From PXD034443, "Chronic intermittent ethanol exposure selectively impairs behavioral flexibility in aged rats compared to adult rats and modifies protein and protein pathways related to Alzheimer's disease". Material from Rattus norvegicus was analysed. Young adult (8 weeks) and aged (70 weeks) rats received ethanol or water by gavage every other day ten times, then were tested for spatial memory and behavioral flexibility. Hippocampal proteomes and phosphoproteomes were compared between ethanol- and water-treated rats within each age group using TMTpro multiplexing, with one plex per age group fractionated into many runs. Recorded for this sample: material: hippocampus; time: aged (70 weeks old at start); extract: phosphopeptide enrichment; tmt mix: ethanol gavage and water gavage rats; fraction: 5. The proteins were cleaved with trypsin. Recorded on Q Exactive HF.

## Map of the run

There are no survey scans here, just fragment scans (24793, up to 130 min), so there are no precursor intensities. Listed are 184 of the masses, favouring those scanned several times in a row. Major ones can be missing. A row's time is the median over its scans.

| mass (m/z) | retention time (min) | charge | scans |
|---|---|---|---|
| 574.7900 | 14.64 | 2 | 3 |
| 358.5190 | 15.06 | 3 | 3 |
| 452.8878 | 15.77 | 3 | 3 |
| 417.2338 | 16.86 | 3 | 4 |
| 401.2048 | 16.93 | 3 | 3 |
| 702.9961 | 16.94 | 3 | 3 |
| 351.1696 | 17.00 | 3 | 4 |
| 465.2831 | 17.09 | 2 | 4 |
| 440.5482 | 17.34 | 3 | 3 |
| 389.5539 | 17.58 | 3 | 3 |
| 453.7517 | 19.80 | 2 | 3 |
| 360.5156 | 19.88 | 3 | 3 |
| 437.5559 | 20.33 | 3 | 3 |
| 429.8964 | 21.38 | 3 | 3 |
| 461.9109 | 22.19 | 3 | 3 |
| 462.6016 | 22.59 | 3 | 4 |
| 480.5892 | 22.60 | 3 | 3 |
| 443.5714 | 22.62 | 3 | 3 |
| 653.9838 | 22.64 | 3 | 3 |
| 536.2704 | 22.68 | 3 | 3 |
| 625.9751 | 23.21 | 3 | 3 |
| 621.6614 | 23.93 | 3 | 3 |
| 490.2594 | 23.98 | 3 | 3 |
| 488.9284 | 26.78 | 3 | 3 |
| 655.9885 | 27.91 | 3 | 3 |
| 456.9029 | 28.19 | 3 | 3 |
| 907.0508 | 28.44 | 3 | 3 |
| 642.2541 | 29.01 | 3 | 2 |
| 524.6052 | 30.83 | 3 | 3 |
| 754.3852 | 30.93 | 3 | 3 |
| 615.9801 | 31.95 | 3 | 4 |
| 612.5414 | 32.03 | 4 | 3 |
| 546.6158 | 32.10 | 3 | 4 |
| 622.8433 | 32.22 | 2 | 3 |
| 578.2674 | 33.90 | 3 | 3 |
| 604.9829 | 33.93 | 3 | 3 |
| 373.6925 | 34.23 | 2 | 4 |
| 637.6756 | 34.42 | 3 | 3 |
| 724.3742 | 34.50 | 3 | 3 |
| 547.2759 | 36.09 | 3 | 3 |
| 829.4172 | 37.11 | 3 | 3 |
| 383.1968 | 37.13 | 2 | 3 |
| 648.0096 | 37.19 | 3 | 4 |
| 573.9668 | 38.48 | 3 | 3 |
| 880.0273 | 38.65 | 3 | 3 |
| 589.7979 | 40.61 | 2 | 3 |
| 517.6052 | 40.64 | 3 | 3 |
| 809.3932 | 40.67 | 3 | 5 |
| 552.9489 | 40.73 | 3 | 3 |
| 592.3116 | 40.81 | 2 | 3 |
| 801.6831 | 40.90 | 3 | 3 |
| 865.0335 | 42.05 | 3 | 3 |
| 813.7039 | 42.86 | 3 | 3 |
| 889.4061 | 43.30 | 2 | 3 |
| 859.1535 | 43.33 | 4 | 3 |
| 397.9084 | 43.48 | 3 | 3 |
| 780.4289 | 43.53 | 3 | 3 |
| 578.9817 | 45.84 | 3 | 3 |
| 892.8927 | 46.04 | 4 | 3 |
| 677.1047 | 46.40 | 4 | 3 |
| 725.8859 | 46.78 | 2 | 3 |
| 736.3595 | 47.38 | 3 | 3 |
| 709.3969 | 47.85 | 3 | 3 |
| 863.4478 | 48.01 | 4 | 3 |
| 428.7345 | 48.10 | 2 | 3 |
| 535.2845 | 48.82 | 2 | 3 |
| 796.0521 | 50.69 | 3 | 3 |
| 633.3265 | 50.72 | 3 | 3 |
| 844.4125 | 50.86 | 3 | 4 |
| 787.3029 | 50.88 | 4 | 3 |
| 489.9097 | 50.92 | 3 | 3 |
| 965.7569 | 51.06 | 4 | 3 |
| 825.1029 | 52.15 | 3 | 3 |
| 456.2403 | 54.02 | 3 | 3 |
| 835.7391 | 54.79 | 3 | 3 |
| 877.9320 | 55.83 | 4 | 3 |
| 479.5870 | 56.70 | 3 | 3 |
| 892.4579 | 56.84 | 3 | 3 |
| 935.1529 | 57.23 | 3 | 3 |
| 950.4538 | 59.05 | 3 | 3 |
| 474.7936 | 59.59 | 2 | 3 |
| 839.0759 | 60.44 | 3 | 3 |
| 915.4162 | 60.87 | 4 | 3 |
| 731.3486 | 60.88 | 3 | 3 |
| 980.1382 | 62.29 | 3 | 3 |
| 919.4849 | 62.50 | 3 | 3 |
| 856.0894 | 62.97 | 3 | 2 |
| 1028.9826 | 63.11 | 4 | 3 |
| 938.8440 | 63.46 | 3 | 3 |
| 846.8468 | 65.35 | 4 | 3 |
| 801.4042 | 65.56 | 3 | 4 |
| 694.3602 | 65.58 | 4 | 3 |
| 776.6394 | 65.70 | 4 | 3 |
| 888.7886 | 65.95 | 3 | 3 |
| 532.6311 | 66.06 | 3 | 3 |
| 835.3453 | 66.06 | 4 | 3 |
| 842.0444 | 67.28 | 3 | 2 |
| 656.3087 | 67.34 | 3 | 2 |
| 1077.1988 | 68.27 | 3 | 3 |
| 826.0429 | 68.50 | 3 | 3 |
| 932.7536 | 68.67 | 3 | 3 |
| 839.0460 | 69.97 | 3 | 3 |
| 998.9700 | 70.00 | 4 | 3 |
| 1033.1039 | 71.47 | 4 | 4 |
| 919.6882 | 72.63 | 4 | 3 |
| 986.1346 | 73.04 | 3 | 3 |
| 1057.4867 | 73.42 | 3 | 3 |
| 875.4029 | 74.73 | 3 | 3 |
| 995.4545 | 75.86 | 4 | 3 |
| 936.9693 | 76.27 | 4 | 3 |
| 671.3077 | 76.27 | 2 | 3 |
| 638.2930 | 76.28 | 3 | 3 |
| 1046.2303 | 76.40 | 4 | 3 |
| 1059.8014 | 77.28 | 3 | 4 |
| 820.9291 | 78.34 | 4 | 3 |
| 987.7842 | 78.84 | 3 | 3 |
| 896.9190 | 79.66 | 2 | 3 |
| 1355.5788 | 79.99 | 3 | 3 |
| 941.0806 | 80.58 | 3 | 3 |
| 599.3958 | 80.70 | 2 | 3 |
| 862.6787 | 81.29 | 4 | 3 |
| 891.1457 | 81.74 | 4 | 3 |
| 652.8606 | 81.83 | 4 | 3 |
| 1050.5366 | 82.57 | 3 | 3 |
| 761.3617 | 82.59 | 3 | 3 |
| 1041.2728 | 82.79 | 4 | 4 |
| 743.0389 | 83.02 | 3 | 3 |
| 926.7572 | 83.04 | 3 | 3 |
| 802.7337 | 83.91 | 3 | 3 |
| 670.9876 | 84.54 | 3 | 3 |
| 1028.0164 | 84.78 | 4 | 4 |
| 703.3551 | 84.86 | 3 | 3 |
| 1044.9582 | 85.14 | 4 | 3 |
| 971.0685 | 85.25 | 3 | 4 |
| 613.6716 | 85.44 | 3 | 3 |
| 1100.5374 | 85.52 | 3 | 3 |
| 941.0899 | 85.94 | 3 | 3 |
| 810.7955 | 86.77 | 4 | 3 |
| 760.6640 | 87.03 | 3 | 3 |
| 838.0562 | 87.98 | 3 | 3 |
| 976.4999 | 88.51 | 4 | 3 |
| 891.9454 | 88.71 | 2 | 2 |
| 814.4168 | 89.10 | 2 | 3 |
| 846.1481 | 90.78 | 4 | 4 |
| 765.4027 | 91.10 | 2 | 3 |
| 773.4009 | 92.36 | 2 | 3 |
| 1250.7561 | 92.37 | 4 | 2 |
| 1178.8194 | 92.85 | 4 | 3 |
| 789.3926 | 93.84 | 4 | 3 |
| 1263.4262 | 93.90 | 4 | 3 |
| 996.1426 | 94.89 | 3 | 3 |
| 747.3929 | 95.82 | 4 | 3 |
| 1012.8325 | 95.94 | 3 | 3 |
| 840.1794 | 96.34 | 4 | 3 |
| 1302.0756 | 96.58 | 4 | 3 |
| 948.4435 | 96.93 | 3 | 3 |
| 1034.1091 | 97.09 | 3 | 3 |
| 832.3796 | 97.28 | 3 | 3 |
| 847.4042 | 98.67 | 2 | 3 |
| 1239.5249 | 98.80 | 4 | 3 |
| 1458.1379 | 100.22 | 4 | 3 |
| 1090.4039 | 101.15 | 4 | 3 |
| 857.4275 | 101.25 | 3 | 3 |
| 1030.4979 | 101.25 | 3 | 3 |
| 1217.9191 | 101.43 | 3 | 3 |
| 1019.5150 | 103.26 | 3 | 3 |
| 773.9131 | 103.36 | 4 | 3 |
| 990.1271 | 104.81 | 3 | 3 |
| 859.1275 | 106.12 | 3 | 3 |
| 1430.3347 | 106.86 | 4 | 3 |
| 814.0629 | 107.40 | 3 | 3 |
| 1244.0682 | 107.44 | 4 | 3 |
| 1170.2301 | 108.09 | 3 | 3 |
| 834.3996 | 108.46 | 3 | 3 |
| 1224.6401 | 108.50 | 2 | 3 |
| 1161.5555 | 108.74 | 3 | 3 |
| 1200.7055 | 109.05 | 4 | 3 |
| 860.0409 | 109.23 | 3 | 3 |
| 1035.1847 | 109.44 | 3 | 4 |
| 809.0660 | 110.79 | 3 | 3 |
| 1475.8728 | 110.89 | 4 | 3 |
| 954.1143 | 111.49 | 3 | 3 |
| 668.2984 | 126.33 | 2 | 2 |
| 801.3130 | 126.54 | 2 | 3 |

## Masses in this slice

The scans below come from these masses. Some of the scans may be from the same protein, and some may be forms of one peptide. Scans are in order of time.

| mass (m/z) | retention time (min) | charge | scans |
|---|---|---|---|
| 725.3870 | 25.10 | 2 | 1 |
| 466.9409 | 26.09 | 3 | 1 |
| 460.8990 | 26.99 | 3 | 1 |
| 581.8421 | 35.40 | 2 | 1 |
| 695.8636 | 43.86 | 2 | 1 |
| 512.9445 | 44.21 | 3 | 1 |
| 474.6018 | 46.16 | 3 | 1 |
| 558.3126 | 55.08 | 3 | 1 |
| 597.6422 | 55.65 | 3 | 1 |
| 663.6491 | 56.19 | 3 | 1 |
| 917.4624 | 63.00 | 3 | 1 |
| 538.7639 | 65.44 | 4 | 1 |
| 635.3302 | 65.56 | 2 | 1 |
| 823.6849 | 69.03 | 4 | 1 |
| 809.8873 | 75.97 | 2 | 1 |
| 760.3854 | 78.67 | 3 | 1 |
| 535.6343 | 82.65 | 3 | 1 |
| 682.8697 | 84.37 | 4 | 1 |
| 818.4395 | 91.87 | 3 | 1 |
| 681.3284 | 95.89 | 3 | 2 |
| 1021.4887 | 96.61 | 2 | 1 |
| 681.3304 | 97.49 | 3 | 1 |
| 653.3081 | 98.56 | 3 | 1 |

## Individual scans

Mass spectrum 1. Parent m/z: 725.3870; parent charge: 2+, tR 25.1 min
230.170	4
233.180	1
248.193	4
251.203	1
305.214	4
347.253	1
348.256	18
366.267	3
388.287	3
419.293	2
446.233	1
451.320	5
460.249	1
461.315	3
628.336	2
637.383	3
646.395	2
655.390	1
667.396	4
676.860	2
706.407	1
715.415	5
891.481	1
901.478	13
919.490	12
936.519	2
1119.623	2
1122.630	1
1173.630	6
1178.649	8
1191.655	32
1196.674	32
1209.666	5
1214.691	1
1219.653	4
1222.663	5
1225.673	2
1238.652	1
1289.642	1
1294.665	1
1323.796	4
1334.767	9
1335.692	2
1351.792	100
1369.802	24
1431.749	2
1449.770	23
Annotation: 305.214 -> whole tag, 451.320 -> y1, 461.315 -> b1, 637.383 -> y3, 646.395 -> b3, 706.407 -> y4-H3PO4, 715.415 -> b4-H3PO4, 891.481 -> y6-H3PO4, 901.478 -> b6-H3PO4, 1449.770 -> prec
First choice: [TMTpro]-RGQS[Phospho]ADK[TMTpro] - fairly high, 90%
From: non-specific serine/threonine protein kinase (Mast3, A0A0G2JVL3)

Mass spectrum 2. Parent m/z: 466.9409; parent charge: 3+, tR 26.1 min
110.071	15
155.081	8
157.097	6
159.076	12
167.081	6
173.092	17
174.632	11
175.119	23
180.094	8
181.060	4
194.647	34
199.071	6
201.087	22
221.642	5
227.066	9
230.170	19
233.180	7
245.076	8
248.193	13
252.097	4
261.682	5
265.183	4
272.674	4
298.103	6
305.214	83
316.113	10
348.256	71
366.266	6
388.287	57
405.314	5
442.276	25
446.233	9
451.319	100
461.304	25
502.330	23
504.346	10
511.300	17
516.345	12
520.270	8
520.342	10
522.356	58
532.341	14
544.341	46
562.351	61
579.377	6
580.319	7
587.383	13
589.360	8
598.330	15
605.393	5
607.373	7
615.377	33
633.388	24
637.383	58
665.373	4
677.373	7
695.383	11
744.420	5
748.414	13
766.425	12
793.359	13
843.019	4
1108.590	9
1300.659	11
Annotation: 261.682 -> y2 2+, 298.103 -> internal EDA-H2O, 305.214 -> whole tag, 316.113 -> internal EDA, 451.319 -> y1, 504.346 -> y2-H2O, 522.356 -> y2, 605.393 -> a3, 615.377 -> b3-H2O, 633.388 -> b3, 637.383 -> y3, 744.420 -> b4-H2O, 748.414 -> y4-H2O, 766.425 -> y4
First choice: [TMTpro]-QISEDAK[TMTpro] - fairly high, 95%
From: Rap guanine nucleotide exchange factor 4 (Rapgef4, Q9Z1C7)

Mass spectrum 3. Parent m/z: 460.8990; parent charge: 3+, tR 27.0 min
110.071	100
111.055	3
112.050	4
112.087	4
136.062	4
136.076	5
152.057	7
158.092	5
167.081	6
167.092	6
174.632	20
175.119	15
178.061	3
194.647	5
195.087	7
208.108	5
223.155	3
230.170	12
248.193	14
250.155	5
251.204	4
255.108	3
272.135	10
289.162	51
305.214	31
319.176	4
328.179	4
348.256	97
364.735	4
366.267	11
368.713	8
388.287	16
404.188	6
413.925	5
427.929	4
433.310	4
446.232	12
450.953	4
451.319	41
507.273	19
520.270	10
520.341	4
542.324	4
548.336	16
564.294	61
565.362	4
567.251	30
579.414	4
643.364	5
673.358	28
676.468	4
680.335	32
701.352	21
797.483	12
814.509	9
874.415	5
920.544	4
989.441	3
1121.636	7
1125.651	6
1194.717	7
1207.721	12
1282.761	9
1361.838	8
Annotation: 110.071 -> H immonium, 112.087 -> R-NH3 immonium, 136.076 -> Y immonium, 158.092 -> y1-NH3, 167.092 -> internal GH-CO, 175.119 -> y1, 195.087 -> internal GH, 272.135 -> y2-NH3, 289.162 -> y2, 305.214 -> whole tag, 404.188 -> y3, 507.273 -> b2, 564.294 -> b3, 567.251 -> y4, 673.358 -> a4, 680.335 -> y5, 701.352 -> b4, 874.415 -> y7, 989.441 -> y8
First choice: [TMTpro]-SN[Deamidated]GHIYDNR - high, 99%
From: UDP-N-acetylglucosamine--peptide N-acetylglucosaminyltransferase 110 kDa subunit (Ogt, P56558)

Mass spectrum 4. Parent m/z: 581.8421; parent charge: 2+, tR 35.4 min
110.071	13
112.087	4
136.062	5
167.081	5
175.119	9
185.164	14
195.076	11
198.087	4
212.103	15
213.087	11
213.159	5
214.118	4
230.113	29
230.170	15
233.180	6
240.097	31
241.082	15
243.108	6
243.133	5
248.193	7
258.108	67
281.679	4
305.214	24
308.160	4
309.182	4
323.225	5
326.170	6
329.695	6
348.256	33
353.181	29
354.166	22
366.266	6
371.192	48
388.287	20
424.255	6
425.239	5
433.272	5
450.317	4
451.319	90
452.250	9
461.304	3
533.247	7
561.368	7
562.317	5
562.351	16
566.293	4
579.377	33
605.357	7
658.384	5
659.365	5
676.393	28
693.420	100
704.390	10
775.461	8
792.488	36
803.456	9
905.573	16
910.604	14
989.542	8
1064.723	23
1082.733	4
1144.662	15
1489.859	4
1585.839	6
Annotation: 185.164 -> internal LV-CO, 213.159 -> internal LV, 214.118 -> internal VN, 230.113 -> a2, 240.097 -> b2-H2O, 241.082 -> b2-NH3, 243.108 -> internal NQ, 243.133 -> internal EL, 258.108 -> b2, 305.214 -> whole tag, 353.181 -> b3-H2O, 354.166 -> b3-NH3, 371.192 -> b3, 451.319 -> y1, 452.250 -> b4-H2O, 561.368 -> y2-H2O, 562.351 -> y2-NH3, 566.293 -> b5-H2O, 579.377 -> y2, 676.393 -> y3-NH3, 693.420 -> y3, 775.461 -> y4-NH3, 792.488 -> y4, 905.573 -> y5
First choice: QELVNQK[TMTpro] - high, 99%
From: Phosphatidylinositol transfer protein alpha isoform (Pitpna, P16446)

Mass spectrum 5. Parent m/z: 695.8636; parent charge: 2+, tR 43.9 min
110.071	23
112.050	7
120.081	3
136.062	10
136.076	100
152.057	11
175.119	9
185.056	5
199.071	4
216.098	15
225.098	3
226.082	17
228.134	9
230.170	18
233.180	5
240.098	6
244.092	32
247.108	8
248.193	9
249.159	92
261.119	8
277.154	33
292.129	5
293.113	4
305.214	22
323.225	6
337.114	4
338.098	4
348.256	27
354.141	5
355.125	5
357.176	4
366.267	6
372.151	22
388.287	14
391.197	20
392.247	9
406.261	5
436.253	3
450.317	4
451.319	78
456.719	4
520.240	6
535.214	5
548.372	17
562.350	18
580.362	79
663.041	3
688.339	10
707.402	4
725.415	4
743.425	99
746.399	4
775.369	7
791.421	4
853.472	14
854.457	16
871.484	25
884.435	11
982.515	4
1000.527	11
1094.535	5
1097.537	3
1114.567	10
Annotation: 136.076 -> Y immonium, 216.098 -> internal NE-CO, 226.082 -> internal NE-H2O, 228.134 -> internal IN, 244.092 -> internal NE, 249.159 -> a2, 277.154 -> b2, 292.129 -> internal QY, 293.113 -> internal YE, 305.214 -> whole tag, 354.141 -> internal NEQ-H2O, 357.176 -> internal INE, 372.151 -> internal NEQ, 391.197 -> b3, 451.319 -> y1, 520.240 -> b4, 535.214 -> internal NEQY, 562.350 -> y2-H2O, 580.362 -> y2, 725.415 -> y3-H2O, 743.425 -> y3, 853.472 -> y4-H2O, 854.457 -> y4-NH3, 871.484 -> y4, 982.515 -> y5-H2O, 1000.527 -> y5, 1097.537 -> y6-NH3, 1114.567 -> y6
First choice: YINEQYEK[TMTpro] - high, 99%
From: Neuronal-specific septin-3 (Septin3, Q9WU34)

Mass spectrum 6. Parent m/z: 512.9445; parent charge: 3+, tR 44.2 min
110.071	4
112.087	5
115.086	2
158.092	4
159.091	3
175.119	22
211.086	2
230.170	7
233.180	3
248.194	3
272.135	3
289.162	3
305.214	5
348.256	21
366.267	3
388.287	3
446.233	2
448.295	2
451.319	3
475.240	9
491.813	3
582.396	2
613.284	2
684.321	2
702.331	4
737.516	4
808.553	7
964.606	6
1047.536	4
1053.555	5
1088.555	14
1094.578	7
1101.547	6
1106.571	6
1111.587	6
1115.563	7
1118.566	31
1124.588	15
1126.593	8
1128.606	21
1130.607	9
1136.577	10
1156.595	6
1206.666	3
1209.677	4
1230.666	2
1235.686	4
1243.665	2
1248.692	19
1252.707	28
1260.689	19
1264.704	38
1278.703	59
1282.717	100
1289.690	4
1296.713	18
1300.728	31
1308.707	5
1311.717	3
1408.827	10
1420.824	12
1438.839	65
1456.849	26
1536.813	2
Annotation: 112.087 -> R-NH3 immonium, 158.092 -> y1-NH3, 159.091 -> W immonium, 175.119 -> y1, 272.135 -> y2-NH3, 289.162 -> y2, 305.214 -> whole tag, 448.295 -> b3 2+, 475.240 -> y3, 702.331 -> y6-H3PO4, 737.516 -> b1, 808.553 -> b2, 964.606 -> b4-H3PO4, 1536.813 -> prec
First choice: [TMTpro]-K[TMTpro]ASS[Phospho]WNR - fairly high, 85% or [TMTpro]-K[TMTpro]AS[Phospho]SWNR - very low, 5%
Localization is not certain.
From: Neuronal-specific septin-3 (Septin3, Q9WU34)

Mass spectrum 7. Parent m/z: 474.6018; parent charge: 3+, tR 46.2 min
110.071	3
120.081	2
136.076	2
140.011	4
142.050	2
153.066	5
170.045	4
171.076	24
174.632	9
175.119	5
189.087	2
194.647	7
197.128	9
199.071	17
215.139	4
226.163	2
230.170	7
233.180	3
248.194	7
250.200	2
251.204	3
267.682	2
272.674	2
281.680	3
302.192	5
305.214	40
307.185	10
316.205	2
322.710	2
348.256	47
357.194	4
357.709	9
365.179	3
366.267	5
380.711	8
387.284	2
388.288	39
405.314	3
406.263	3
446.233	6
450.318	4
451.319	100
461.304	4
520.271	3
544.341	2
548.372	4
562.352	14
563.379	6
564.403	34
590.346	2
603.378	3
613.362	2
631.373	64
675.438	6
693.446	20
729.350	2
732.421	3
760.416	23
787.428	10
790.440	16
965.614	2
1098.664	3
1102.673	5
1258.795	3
Annotation: 226.163 -> y1 2+, 305.214 -> whole tag, 406.263 -> b1, 451.319 -> y1, 544.341 -> b3-H2O, 562.352 -> b3, 564.403 -> y2, 631.373 -> b4-H3PO4, 675.438 -> y3-H2O, 693.446 -> y3, 729.350 -> b4, 760.416 -> b5-H3PO4
First choice: [TMTpro]-TGVS[Phospho]ELK[TMTpro] - medium, 70%

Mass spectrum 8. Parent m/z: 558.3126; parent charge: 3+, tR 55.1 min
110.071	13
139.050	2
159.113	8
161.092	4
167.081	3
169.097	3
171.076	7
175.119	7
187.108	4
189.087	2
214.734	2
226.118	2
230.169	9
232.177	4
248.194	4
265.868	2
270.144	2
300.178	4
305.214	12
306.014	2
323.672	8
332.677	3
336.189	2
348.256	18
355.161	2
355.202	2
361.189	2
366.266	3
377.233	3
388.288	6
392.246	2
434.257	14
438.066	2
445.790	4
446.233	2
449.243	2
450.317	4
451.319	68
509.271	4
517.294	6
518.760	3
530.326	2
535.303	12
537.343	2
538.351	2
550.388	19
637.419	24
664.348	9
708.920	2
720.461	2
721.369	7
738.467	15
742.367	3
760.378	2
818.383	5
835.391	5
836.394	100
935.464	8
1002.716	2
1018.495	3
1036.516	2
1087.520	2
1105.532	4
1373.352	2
Annotation: 159.113 -> internal SV-CO, 161.092 -> internal TS-CO, 169.097 -> internal SV-H2O, 171.076 -> internal TS-H2O, 187.108 -> internal SV, 189.087 -> internal TS, 305.214 -> whole tag, 434.257 -> b1, 451.319 -> y1, 517.294 -> b2-H2O, 535.303 -> b2, 550.388 -> y2, 637.419 -> y3, 664.348 -> b3, 720.461 -> y4-H2O, 721.369 -> b4, 738.467 -> y4, 818.383 -> b5-H2O, 836.394 -> b5, 935.464 -> b6, 1018.495 -> b7-H2O, 1036.516 -> b7, 1105.532 -> b8-H2O
First choice: [TMTpro]-ETEGDVTSVK[TMTpro] - high, 99%
From: T-complex protein 1 subunit theta (Cct8, D4ACB8)

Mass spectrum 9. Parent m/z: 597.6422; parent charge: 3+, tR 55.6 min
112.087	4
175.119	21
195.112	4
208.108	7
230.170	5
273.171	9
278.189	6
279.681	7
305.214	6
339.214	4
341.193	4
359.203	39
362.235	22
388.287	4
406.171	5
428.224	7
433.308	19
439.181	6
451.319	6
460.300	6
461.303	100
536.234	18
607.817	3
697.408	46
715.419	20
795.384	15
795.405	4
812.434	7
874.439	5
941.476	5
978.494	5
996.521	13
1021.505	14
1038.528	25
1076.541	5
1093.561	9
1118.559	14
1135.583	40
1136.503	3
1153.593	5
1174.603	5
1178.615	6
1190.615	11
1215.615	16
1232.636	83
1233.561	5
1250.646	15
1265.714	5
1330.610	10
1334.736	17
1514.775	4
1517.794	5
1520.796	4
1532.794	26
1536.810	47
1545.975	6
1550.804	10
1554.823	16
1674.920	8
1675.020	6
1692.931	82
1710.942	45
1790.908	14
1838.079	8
Annotation: 112.087 -> R-NH3 immonium, 175.119 -> y1, 195.112 -> internal PP, 305.214 -> whole tag, 341.193 -> y3-H2O, 359.203 -> y3, 362.235 -> b1, 428.224 -> y4-H3PO4, 433.308 -> a2, 439.181 -> internal PPED, 461.303 -> b2, 536.234 -> internal PPPED, 697.408 -> y6-H3PO4, 795.384 -> y6, 812.434 -> y7-H3PO4, 941.476 -> y8-H3PO4, 996.521 -> b7, 1038.528 -> y9-H3PO4, 1135.583 -> y10-H3PO4, 1136.503 -> y9, 1232.636 -> y11-H3PO4, 1233.561 -> y10, 1265.714 -> b9, 1330.610 -> y11, 1334.736 -> b10-H3PO4, 1790.908 -> prec
First choice: [TMTpro]-GVPPPEDLRS[Phospho]PSR - high, 99%
From: Pleckstrin homology domain containing A6 (Plekha6, A0A8I6AI30)

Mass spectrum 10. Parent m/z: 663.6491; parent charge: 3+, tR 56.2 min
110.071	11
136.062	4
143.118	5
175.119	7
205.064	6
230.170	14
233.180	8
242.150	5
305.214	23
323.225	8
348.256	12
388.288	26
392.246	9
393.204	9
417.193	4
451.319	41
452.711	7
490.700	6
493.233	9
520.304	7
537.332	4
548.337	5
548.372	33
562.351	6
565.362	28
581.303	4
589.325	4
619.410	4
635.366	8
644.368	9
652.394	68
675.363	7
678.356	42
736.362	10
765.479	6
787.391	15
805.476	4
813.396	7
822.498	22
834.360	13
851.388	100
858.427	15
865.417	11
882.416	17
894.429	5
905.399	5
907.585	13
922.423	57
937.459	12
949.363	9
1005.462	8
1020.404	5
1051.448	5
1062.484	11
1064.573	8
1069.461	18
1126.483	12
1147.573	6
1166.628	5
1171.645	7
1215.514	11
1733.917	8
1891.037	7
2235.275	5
Annotation: 205.064 -> internal M[Oxidation]G, 305.214 -> whole tag, 392.246 -> b1, 451.319 -> y1, 520.304 -> b2, 548.337 -> y2-NH3, 565.362 -> y2, 589.325 -> b3-H3PO4, 635.366 -> y3-NH3, 652.394 -> y3, 736.362 -> b4-H3PO4, 765.479 -> y4, 805.476 -> y5-NH3, 822.498 -> y5, 851.388 -> b5-H3PO4, 922.423 -> b6-H3PO4, 949.363 -> b5, 1020.404 -> b6, 1069.461 -> b7-H3PO4, 1126.483 -> b8-H3PO4
First choice: [TMTpro]-SQS[Phospho]M[Oxidation]DAM[Oxidation]GLSNK[TMTpro] - high, 99%
From: Rap1 GTPase-activating protein (Rap1gap, A0A8I5ZN32)

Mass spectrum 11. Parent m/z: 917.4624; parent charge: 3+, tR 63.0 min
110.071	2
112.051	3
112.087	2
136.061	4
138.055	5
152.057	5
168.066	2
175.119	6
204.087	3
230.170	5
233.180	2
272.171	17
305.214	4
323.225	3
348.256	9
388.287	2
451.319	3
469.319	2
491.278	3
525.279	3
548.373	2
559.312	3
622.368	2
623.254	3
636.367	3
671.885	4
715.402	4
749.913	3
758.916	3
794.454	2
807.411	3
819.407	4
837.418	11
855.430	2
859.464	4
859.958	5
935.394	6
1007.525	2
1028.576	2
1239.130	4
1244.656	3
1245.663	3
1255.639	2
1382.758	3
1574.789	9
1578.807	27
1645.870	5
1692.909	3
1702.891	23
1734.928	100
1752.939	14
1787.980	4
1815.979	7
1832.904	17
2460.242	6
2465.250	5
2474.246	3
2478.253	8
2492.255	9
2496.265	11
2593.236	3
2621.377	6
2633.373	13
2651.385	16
Annotation: 112.087 -> R-NH3 immonium, 175.119 -> y1, 272.171 -> y2, 305.214 -> whole tag, 469.319 -> b3 2+, 525.279 -> y5-H3PO4, 623.254 -> y5, 636.367 -> b6 2+, 671.885 -> b7 2+, 715.402 -> b8 2+, 749.913 -> b9-H2O 2+, 758.916 -> b9 2+, 837.418 -> y8-H3PO4, 935.394 -> y8, 1007.525 -> y10-H3PO4, 1645.870 -> b10, 1702.891 -> b11, 1787.980 -> a12, 1815.979 -> b12
First choice: [TMTpro]-K[TMTpro]LSSSC[Carbamidomethyl]ASSEGLPSQPSS[Phospho]PR - fairly high, 90% or [TMTpro]-K[TMTpro]LSSSC[Carbamidomethyl]ASSEGLPSQPS[Phospho]SPR - very low, 10%
Localization is not certain.
From: DNA helicase B (Helb, D4AAN8)

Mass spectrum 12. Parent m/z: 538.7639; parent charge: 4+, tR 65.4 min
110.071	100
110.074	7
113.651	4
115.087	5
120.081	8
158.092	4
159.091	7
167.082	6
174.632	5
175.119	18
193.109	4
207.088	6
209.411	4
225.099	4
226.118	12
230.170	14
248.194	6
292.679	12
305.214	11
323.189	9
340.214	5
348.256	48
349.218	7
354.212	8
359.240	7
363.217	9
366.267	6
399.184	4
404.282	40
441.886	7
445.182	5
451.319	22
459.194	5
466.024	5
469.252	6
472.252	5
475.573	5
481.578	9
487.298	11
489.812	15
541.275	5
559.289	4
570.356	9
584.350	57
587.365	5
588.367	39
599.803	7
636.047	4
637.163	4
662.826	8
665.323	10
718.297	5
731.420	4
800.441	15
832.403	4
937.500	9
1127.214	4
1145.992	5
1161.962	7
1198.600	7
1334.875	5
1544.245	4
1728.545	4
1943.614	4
Annotation: 110.071 -> H immonium, 120.081 -> F immonium, 158.092 -> y1-NH3, 175.119 -> y1, 207.088 -> internal SH-H2O, 225.099 -> internal SH, 226.118 -> internal PQ, 292.679 -> y5 2+, 305.214 -> whole tag, 354.212 -> b4-H2O 2+, 359.240 -> y3, 363.217 -> b4 2+, 404.282 -> b1, 469.252 -> y8-H3PO4 2+, 472.252 -> b6 2+, 487.298 -> y4, 559.289 -> b8 2+, 570.356 -> b3-H2O, 584.350 -> y5, 588.367 -> b3, 599.803 -> y11-H3PO4 2+, 665.323 -> y12-H3PO4 2+, 731.420 -> y6, 800.441 -> y7-H3PO4, 937.500 -> y8-H3PO4, 1198.600 -> y11-H3PO4
First choice: [TMTpro]-VPSHMSSSHS[Phospho]FPQLAR - high, 99%
From: Angiomotin-like protein 2 (Amotl2, G3V735)

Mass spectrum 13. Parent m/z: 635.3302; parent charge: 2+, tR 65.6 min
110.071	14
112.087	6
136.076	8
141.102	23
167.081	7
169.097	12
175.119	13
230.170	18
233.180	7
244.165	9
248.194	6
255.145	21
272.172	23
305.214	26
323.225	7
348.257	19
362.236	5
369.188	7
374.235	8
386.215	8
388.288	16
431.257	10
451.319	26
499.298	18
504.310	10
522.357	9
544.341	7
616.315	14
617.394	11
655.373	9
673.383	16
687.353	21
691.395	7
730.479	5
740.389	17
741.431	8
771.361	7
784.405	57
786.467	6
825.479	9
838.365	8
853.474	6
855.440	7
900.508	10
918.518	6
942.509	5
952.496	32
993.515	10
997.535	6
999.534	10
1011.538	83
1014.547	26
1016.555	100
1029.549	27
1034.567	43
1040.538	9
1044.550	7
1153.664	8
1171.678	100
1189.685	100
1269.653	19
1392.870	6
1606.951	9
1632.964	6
Annotation: 112.087 -> R-NH3 immonium, 175.119 -> y1, 255.145 -> y2-NH3, 272.172 -> y2, 305.214 -> whole tag, 362.236 -> b1, 369.188 -> y3-NH3, 386.215 -> y3, 431.257 -> b2-H3PO4, 499.298 -> y4, 544.341 -> b3-H3PO4, 673.383 -> b4-H3PO4, 741.431 -> y6, 771.361 -> b4, 786.467 -> b5-H3PO4, 900.508 -> b6-H3PO4, 1269.653 -> prec
First choice: [TMTpro]-GS[Phospho]IEINPR - fairly high, 90%
From: Quinone oxidoreductase (Cryz, Q6AYT0)

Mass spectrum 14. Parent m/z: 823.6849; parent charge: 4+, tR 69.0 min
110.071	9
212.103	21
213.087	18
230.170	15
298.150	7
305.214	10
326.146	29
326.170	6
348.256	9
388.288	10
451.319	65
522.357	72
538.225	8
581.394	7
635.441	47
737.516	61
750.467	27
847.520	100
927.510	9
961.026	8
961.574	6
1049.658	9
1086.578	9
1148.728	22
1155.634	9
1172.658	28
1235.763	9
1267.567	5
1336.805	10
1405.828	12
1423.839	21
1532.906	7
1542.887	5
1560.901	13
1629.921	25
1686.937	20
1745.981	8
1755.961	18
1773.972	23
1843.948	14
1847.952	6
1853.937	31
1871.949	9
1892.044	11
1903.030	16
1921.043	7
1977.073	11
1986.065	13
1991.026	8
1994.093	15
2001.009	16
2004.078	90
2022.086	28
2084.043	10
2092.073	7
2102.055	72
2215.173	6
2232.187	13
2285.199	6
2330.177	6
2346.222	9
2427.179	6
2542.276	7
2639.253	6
Annotation: 110.071 -> H immonium, 212.103 -> internal PN, 213.087 -> internal PD, 305.214 -> whole tag, 326.146 -> internal TSH, 326.170 -> internal PDL, 451.319 -> y1, 522.357 -> y2, 538.225 -> internal PNNPD, 635.441 -> y3, 737.516 -> b1, 750.467 -> y4, 847.520 -> y5, 961.026 -> b13-H3PO4 2+, 1049.658 -> b4, 1148.728 -> b5, 1155.634 -> y8-NH3, 1172.658 -> y8, 1235.763 -> b6, 1336.805 -> b7, 1405.828 -> b8-H2O, 1423.839 -> b8, 1532.906 -> a9, 1542.887 -> b9-H2O, 1560.901 -> b9, 1629.921 -> b10-H3PO4, 1686.937 -> b11-H3PO4, 1773.972 -> b12-H3PO4, 1843.948 -> a12, 1853.937 -> b12-H2O, 1871.949 -> b12, 1921.043 -> b13-H3PO4, 2001.009 -> b13-H2O, 2022.086 -> b14-H3PO4, 2102.055 -> b14-H2O, 2427.179 -> b17-H2O, 2542.276 -> b18, 2639.253 -> b19-H2O
First choice: [TMTpro]-K[TMTpro]PNTVSTSHS[Phospho]GSFTPNNPDLAK[TMTpro] - medium, 75% or [TMTpro]-K[TMTpro]PNTVSTSHSGS[Phospho]FTPNNPDLAK[TMTpro] - very low, 25%
Localization is not certain.
From: Rap1 GTPase-activating protein (Rap1gap, A0A8I5ZN32)

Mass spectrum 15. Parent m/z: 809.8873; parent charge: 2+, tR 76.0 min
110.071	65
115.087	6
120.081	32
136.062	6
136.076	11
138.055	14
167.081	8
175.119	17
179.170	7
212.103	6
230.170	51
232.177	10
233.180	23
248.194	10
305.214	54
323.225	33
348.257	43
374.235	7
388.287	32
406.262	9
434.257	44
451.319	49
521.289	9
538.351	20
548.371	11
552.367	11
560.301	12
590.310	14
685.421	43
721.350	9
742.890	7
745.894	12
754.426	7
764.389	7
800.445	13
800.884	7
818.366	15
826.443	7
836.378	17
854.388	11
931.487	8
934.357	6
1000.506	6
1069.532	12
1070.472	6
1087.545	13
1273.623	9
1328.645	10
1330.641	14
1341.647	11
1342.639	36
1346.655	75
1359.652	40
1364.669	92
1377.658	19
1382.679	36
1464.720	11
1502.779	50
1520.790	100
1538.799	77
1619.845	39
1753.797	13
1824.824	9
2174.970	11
Annotation: 120.081 -> F immonium, 305.214 -> whole tag, 406.262 -> a1, 434.257 -> b1, 451.319 -> y1, 521.289 -> b2, 538.351 -> y2, 590.310 -> b3-H3PO4, 685.421 -> y3, 721.350 -> b4-H3PO4, 800.445 -> y4, 800.884 -> prec-H2O 2+, 836.378 -> b5-H3PO4, 931.487 -> y5, 934.357 -> b5, 1000.506 -> y6-H3PO4, 1070.472 -> b7-H3PO4, 1087.545 -> y7-H3PO4
First choice: [TMTpro]-ESS[Phospho]MDFSK[TMTpro] - high, 98%
From: Unconventional myosin-IXa (Myo9a, Q9Z1N3)

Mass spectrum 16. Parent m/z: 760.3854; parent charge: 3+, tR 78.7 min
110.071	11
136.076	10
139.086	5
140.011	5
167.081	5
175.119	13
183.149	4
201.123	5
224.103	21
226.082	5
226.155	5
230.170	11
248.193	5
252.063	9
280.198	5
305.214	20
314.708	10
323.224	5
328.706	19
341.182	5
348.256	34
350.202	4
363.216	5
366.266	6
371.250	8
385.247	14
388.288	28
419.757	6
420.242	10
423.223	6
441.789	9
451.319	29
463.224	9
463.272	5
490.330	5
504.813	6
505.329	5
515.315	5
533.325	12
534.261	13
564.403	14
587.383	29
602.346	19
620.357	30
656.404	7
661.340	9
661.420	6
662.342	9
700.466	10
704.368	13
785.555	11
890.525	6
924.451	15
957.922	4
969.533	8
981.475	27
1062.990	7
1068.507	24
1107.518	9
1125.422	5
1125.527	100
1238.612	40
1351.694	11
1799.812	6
Annotation: no assignments
First choice: none found

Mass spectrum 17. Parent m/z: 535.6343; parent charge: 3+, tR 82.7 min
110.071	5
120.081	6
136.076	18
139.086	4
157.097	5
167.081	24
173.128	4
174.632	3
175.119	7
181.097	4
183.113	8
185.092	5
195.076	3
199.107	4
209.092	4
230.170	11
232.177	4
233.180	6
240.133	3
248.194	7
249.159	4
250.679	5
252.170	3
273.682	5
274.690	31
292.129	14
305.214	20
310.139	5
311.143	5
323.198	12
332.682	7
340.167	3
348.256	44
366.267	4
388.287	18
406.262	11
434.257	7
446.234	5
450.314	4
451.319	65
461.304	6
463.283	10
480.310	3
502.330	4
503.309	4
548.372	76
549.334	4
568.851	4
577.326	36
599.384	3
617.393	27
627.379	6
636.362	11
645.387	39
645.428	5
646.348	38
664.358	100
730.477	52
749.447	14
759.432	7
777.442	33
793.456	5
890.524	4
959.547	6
Annotation: 274.690 -> y2 2+, 305.214 -> whole tag, 406.262 -> b1, 451.319 -> y1, 463.283 -> b2, 548.372 -> y2, 549.334 -> a3, 577.326 -> b3, 617.393 -> y3-H3PO4, 636.362 -> a4, 646.348 -> b4-H2O, 664.358 -> b4, 730.477 -> y4-H3PO4, 749.447 -> a5, 759.432 -> b5-H2O, 777.442 -> b5, 890.524 -> b6, 959.547 -> b7-H3PO4
First choice: [TMTpro]-TGNSLLS[Phospho]PK[TMTpro] - high, 99%
From: Similar to Vav 3 oncogene (Predicted) (RGD1565941_predicted, A6HV41)

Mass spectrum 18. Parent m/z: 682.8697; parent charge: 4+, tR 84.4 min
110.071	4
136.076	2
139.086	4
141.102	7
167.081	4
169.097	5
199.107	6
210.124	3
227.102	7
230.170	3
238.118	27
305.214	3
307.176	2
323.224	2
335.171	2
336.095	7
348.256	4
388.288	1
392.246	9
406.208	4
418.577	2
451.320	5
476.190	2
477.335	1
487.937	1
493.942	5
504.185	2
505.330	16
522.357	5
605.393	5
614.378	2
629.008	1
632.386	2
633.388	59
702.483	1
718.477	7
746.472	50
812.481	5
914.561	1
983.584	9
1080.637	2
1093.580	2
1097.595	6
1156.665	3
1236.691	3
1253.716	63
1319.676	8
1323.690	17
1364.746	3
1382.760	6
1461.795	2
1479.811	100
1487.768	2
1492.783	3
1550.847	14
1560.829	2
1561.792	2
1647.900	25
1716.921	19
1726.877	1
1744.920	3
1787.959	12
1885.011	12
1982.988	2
Annotation: 136.076 -> Y immonium, 141.102 -> internal PA-CO, 169.097 -> internal PA, 199.107 -> internal PT, 227.102 -> internal PE, 305.214 -> whole tag, 336.095 -> internal PAS[Phospho], 392.246 -> b1, 418.577 -> y8 3+, 451.320 -> y1, 477.335 -> a2, 493.942 -> y10 3+, 504.185 -> internal PAS[Phospho]PA, 505.330 -> b2, 605.393 -> a3, 614.378 -> y2, 633.388 -> b3, 718.477 -> a4, 746.472 -> b4, 812.481 -> y4, 914.561 -> b6, 983.584 -> b7-H3PO4, 1080.637 -> b8-H3PO4, 1156.665 -> y7, 1236.691 -> y8-NH3, 1253.716 -> y8, 1364.746 -> y9-H2O, 1382.760 -> y9, 1461.795 -> y10-H2O, 1479.811 -> y10, 1550.847 -> y11, 1647.900 -> y12, 1716.921 -> y13-H3PO4, 1787.959 -> y14-H3PO4, 1885.011 -> y15-H3PO4, 1982.988 -> y15
First choice: [TMTpro]-SLQLPAS[Phospho]PAPEPSTRPTYK[TMTpro] - high, 99%
From: Pleckstrin homology domain containing A6 (Plekha6, A0A8I6AI30)

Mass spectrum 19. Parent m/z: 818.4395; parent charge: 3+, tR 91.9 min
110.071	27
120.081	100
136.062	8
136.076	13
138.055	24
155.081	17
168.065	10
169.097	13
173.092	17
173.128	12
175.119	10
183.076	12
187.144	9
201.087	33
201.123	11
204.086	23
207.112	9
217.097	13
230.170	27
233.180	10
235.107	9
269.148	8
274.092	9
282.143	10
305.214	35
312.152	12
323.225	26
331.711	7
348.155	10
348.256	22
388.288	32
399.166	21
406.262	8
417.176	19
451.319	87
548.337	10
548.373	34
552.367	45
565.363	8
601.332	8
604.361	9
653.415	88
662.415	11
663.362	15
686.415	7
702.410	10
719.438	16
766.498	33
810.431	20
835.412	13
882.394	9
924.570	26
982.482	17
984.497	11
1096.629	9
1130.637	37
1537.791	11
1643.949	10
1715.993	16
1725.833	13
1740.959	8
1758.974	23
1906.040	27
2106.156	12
Annotation: 120.081 -> F immonium, 173.092 -> a2, 173.128 -> internal SL-CO, 183.076 -> b2-H2O, 201.087 -> b2, 201.123 -> internal SL, 207.112 -> internal FS-CO, 217.097 -> internal FS-H2O, 235.107 -> internal FS, 305.214 -> whole tag, 348.155 -> b3, 417.176 -> b4-H2O, 451.319 -> y1, 548.337 -> internal DK[TMTpro], 552.367 -> y2, 653.415 -> y3, 663.362 -> internal DK[TMTpro]D, 766.498 -> y4, 810.431 -> internal FDK[TMTpro]D, 835.412 -> b13-H2O 2+, 924.570 -> y6, 1643.949 -> y10, 1740.959 -> y11-H2O, 1758.974 -> y11, 1906.040 -> y12, 2106.156 -> y14
First choice: EAFSLFDK[TMTpro]DGDGTITTK[TMTpro] - high, 99%
From: Calmodulin-1 (Calm1, P0DP29)

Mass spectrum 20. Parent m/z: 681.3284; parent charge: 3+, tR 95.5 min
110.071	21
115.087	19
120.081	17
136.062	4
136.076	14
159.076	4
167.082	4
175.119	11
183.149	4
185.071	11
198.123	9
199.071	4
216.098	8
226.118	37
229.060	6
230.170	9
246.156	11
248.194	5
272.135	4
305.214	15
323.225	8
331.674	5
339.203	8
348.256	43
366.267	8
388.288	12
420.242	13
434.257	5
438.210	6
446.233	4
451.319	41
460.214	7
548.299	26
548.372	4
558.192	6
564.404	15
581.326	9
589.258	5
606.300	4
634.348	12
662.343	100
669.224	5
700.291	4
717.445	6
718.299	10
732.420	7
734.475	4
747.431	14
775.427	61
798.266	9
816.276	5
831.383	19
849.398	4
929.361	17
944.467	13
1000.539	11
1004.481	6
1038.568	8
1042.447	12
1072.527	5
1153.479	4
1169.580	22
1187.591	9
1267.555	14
Annotation: 198.123 -> internal PQ-CO, 226.118 -> internal PQ, 305.214 -> whole tag, 339.203 -> internal LPQ, 420.242 -> b1, 460.214 -> y4-H3PO4, 548.299 -> b2, 558.192 -> y4, 581.326 -> internal PQILE, 589.258 -> y5-H3PO4, 634.348 -> a3, 662.343 -> b3, 669.224 -> y5-H2O, 718.299 -> y6-H3PO4, 747.431 -> a4, 775.427 -> b4, 798.266 -> y6-H2O, 816.276 -> y6, 831.383 -> y7-H3PO4, 929.361 -> y7, 944.467 -> y8-H3PO4, 1000.539 -> b6, 1042.447 -> y8, 1072.527 -> y9-H3PO4, 1153.479 -> y9-NH3, 1169.580 -> y10-H3PO4, 1267.555 -> y10
First choice: [TMTpro]-DQNLPQILEESRS[Phospho]E - medium, 65% or [TMTpro]-DQNLPQILEES[Phospho]RSE - very low, 30%
Localization is not certain.
From: Contactin-associated protein 1 (Cntnap1, P97846)

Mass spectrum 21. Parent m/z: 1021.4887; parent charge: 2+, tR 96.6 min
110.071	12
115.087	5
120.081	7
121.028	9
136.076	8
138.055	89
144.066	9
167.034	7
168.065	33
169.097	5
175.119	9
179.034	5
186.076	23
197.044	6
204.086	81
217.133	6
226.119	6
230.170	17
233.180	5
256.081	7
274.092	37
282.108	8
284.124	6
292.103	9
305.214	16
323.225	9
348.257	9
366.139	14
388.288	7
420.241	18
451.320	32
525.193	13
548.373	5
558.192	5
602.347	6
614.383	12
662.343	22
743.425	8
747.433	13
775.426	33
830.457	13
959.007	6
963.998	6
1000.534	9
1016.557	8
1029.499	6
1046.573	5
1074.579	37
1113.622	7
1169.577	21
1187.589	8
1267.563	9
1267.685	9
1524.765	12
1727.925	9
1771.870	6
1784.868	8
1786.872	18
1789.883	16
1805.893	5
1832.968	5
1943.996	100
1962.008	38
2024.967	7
Annotation: 305.214 -> whole tag, 420.241 -> b1, 558.192 -> y4, 662.343 -> b3, 747.433 -> a4, 775.426 -> b4, 1000.534 -> b6, 1113.622 -> b7, 1169.577 -> y10-H3PO4, 1267.563 -> y10, 1524.765 -> y13-H3PO4, 1727.925 -> b12
First choice: [TMTpro]-DQNLPQILEESRS[Phospho]E - medium, 65% or [TMTpro]-DQNLPQILEES[Phospho]RSE - very low, 20%
Localization is not certain.
From: Contactin-associated protein 1 (Cntnap1, P97846)

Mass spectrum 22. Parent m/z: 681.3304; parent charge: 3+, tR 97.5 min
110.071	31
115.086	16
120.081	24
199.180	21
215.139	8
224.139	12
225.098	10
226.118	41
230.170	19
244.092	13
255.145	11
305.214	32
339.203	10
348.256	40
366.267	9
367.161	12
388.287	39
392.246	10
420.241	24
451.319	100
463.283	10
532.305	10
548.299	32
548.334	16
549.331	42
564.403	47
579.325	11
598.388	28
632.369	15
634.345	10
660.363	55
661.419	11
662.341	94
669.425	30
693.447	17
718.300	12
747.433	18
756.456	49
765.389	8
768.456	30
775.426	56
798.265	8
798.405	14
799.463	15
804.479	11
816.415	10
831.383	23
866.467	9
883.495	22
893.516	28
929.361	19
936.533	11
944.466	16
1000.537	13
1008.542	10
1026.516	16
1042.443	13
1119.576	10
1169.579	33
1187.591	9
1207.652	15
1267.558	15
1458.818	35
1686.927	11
Annotation: 305.214 -> whole tag, 339.203 -> internal LPQ, 392.246 -> a1, 420.241 -> b1, 548.299 -> b2, 634.345 -> a3, 662.341 -> b3, 718.300 -> y6-H3PO4, 747.433 -> a4, 775.426 -> b4, 798.265 -> y6-H2O, 831.383 -> y7-H3PO4, 929.361 -> y7, 944.466 -> y8-H3PO4, 1000.537 -> b6, 1042.443 -> y8, 1169.579 -> y10-H3PO4, 1267.558 -> y10
First choice: [TMTpro]-DQNLPQILEES[Phospho]RSE - medium, 70% or [TMTpro]-DQNLPQILEESRS[Phospho]E - very low, 30%
Localization is not certain.
From: Contactin-associated protein 1 (Cntnap1, P97846)

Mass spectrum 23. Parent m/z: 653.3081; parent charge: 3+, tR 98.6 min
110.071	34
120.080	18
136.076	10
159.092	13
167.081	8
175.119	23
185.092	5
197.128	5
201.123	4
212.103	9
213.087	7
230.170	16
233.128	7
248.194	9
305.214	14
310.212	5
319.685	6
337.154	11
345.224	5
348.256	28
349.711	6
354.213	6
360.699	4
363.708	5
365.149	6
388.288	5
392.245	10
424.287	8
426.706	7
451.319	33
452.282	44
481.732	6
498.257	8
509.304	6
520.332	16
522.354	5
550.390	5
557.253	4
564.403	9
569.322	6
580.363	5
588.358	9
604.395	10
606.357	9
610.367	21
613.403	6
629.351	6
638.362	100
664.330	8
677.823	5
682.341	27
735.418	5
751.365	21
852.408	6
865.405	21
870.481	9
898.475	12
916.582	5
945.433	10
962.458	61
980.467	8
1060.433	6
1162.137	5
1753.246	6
Annotation: 110.071 -> H immonium, 120.080 -> F immonium, 136.076 -> Y immonium, 159.092 -> W immonium, 167.081 -> internal PS-H2O, 175.119 -> y1, 185.092 -> internal PS, 212.103 -> internal PN, 305.214 -> whole tag, 424.287 -> a1, 452.282 -> b1, 481.732 -> y8-H3PO4 2+, 498.257 -> y3, 610.367 -> a2, 638.362 -> b2, 664.330 -> y5-H2O, 682.341 -> y5, 735.418 -> b3, 751.365 -> y6-H3PO4, 865.405 -> y7-H3PO4, 870.481 -> a4, 898.475 -> b4, 962.458 -> y8-H3PO4, 1060.433 -> y8
First choice: [TMTpro]-FWPYPNS[Phospho]PSWHR - high, 98%
From: Pleckstrin homology domain containing A6 (Plekha6, A0A8I6AI30)

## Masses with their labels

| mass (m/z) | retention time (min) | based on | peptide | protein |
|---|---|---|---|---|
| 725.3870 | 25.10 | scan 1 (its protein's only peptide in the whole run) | [TMTpro]-RGQS[Phospho]ADK[TMTpro] | Mast3 (rests on one peptide) |
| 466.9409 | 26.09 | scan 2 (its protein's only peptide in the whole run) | [TMTpro]-QISEDAK[TMTpro] | Rapgef4 (rests on one peptide) |
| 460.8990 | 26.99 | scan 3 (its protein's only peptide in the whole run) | [TMTpro]-SN[Deamidated]GHIYDNR | Ogt (rests on one peptide) |
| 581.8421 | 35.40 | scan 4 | QELVNQK[TMTpro] | Pitpna |
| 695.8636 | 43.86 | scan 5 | YINEQYEK[TMTpro] | Septin3 |
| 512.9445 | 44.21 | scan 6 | [TMTpro]-K[TMTpro]ASS[Phospho]WNR (site uncertain) | Septin3 |
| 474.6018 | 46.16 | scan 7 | [TMTpro]-TGVS[Phospho]ELK[TMTpro] (uncertain) | - |
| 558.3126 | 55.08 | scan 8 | [TMTpro]-ETEGDVTSVK[TMTpro] | Cct8 |
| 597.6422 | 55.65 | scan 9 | [TMTpro]-GVPPPEDLRS[Phospho]PSR | Plekha6 |
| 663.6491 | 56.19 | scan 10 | [TMTpro]-SQS[Phospho]M[Oxidation]DAM[Oxidation]GLSNK[TMTpro] | Rap1gap |
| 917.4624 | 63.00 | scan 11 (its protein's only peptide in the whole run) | [TMTpro]-K[TMTpro]LSSSC[Carbamidomethyl]ASSEGLPSQPSS[Phospho]PR (site uncertain) | Helb (rests on one peptide) |
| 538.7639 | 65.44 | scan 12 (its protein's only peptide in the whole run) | [TMTpro]-VPSHMSSSHS[Phospho]FPQLAR | Amotl2 (rests on one peptide) |
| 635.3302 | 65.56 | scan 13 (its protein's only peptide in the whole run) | [TMTpro]-GS[Phospho]IEINPR | Cryz (rests on one peptide) |
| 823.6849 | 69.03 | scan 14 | [TMTpro]-K[TMTpro]PNTVSTSHS[Phospho]GSFTPNNPDLAK[TMTpro] (site uncertain) | Rap1gap |
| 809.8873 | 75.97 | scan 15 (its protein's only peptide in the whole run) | [TMTpro]-ESS[Phospho]MDFSK[TMTpro] | Myo9a (rests on one peptide) |
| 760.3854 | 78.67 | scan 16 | unknown | - |
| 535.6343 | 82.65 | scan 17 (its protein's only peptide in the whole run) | [TMTpro]-TGNSLLS[Phospho]PK[TMTpro] | Similar to Vav 3 oncogene (Predicted) (A6HV41) (rests on one peptide) |
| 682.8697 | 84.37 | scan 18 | [TMTpro]-SLQLPAS[Phospho]PAPEPSTRPTYK[TMTpro] | Plekha6 |
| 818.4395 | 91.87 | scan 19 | EAFSLFDK[TMTpro]DGDGTITTK[TMTpro] | Calm1 |
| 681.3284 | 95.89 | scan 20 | [TMTpro]-DQNLPQILEESRS[Phospho]E (site uncertain) | Cntnap1 |
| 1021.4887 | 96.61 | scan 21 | [TMTpro]-DQNLPQILEESRS[Phospho]E (site uncertain) | Cntnap1 |
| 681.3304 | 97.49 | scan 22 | [TMTpro]-DQNLPQILEES[Phospho]RSE (site uncertain) | Cntnap1 |
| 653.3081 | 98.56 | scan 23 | [TMTpro]-FWPYPNS[Phospho]PSWHR | Plekha6 |

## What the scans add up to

- Scans 5 and 6: 2 peptides of Neuronal-specific septin-3 (Septin3, Q9WU34). These scans cover residues 89-95 and 145-152 of its 358 residues.
- Scans 9, 18 and 23: 3 peptides of Pleckstrin homology domain containing A6 (Plekha6, A0A8I6AI30). These scans cover residues 325-337, 827-838 and 965-983 of its 1171 residues.
- Scans 10 and 14: 2 peptides of Rap1 GTPase-activating protein (Rap1gap, A0A8I5ZN32). These scans cover residues 503-536 of its 753 residues.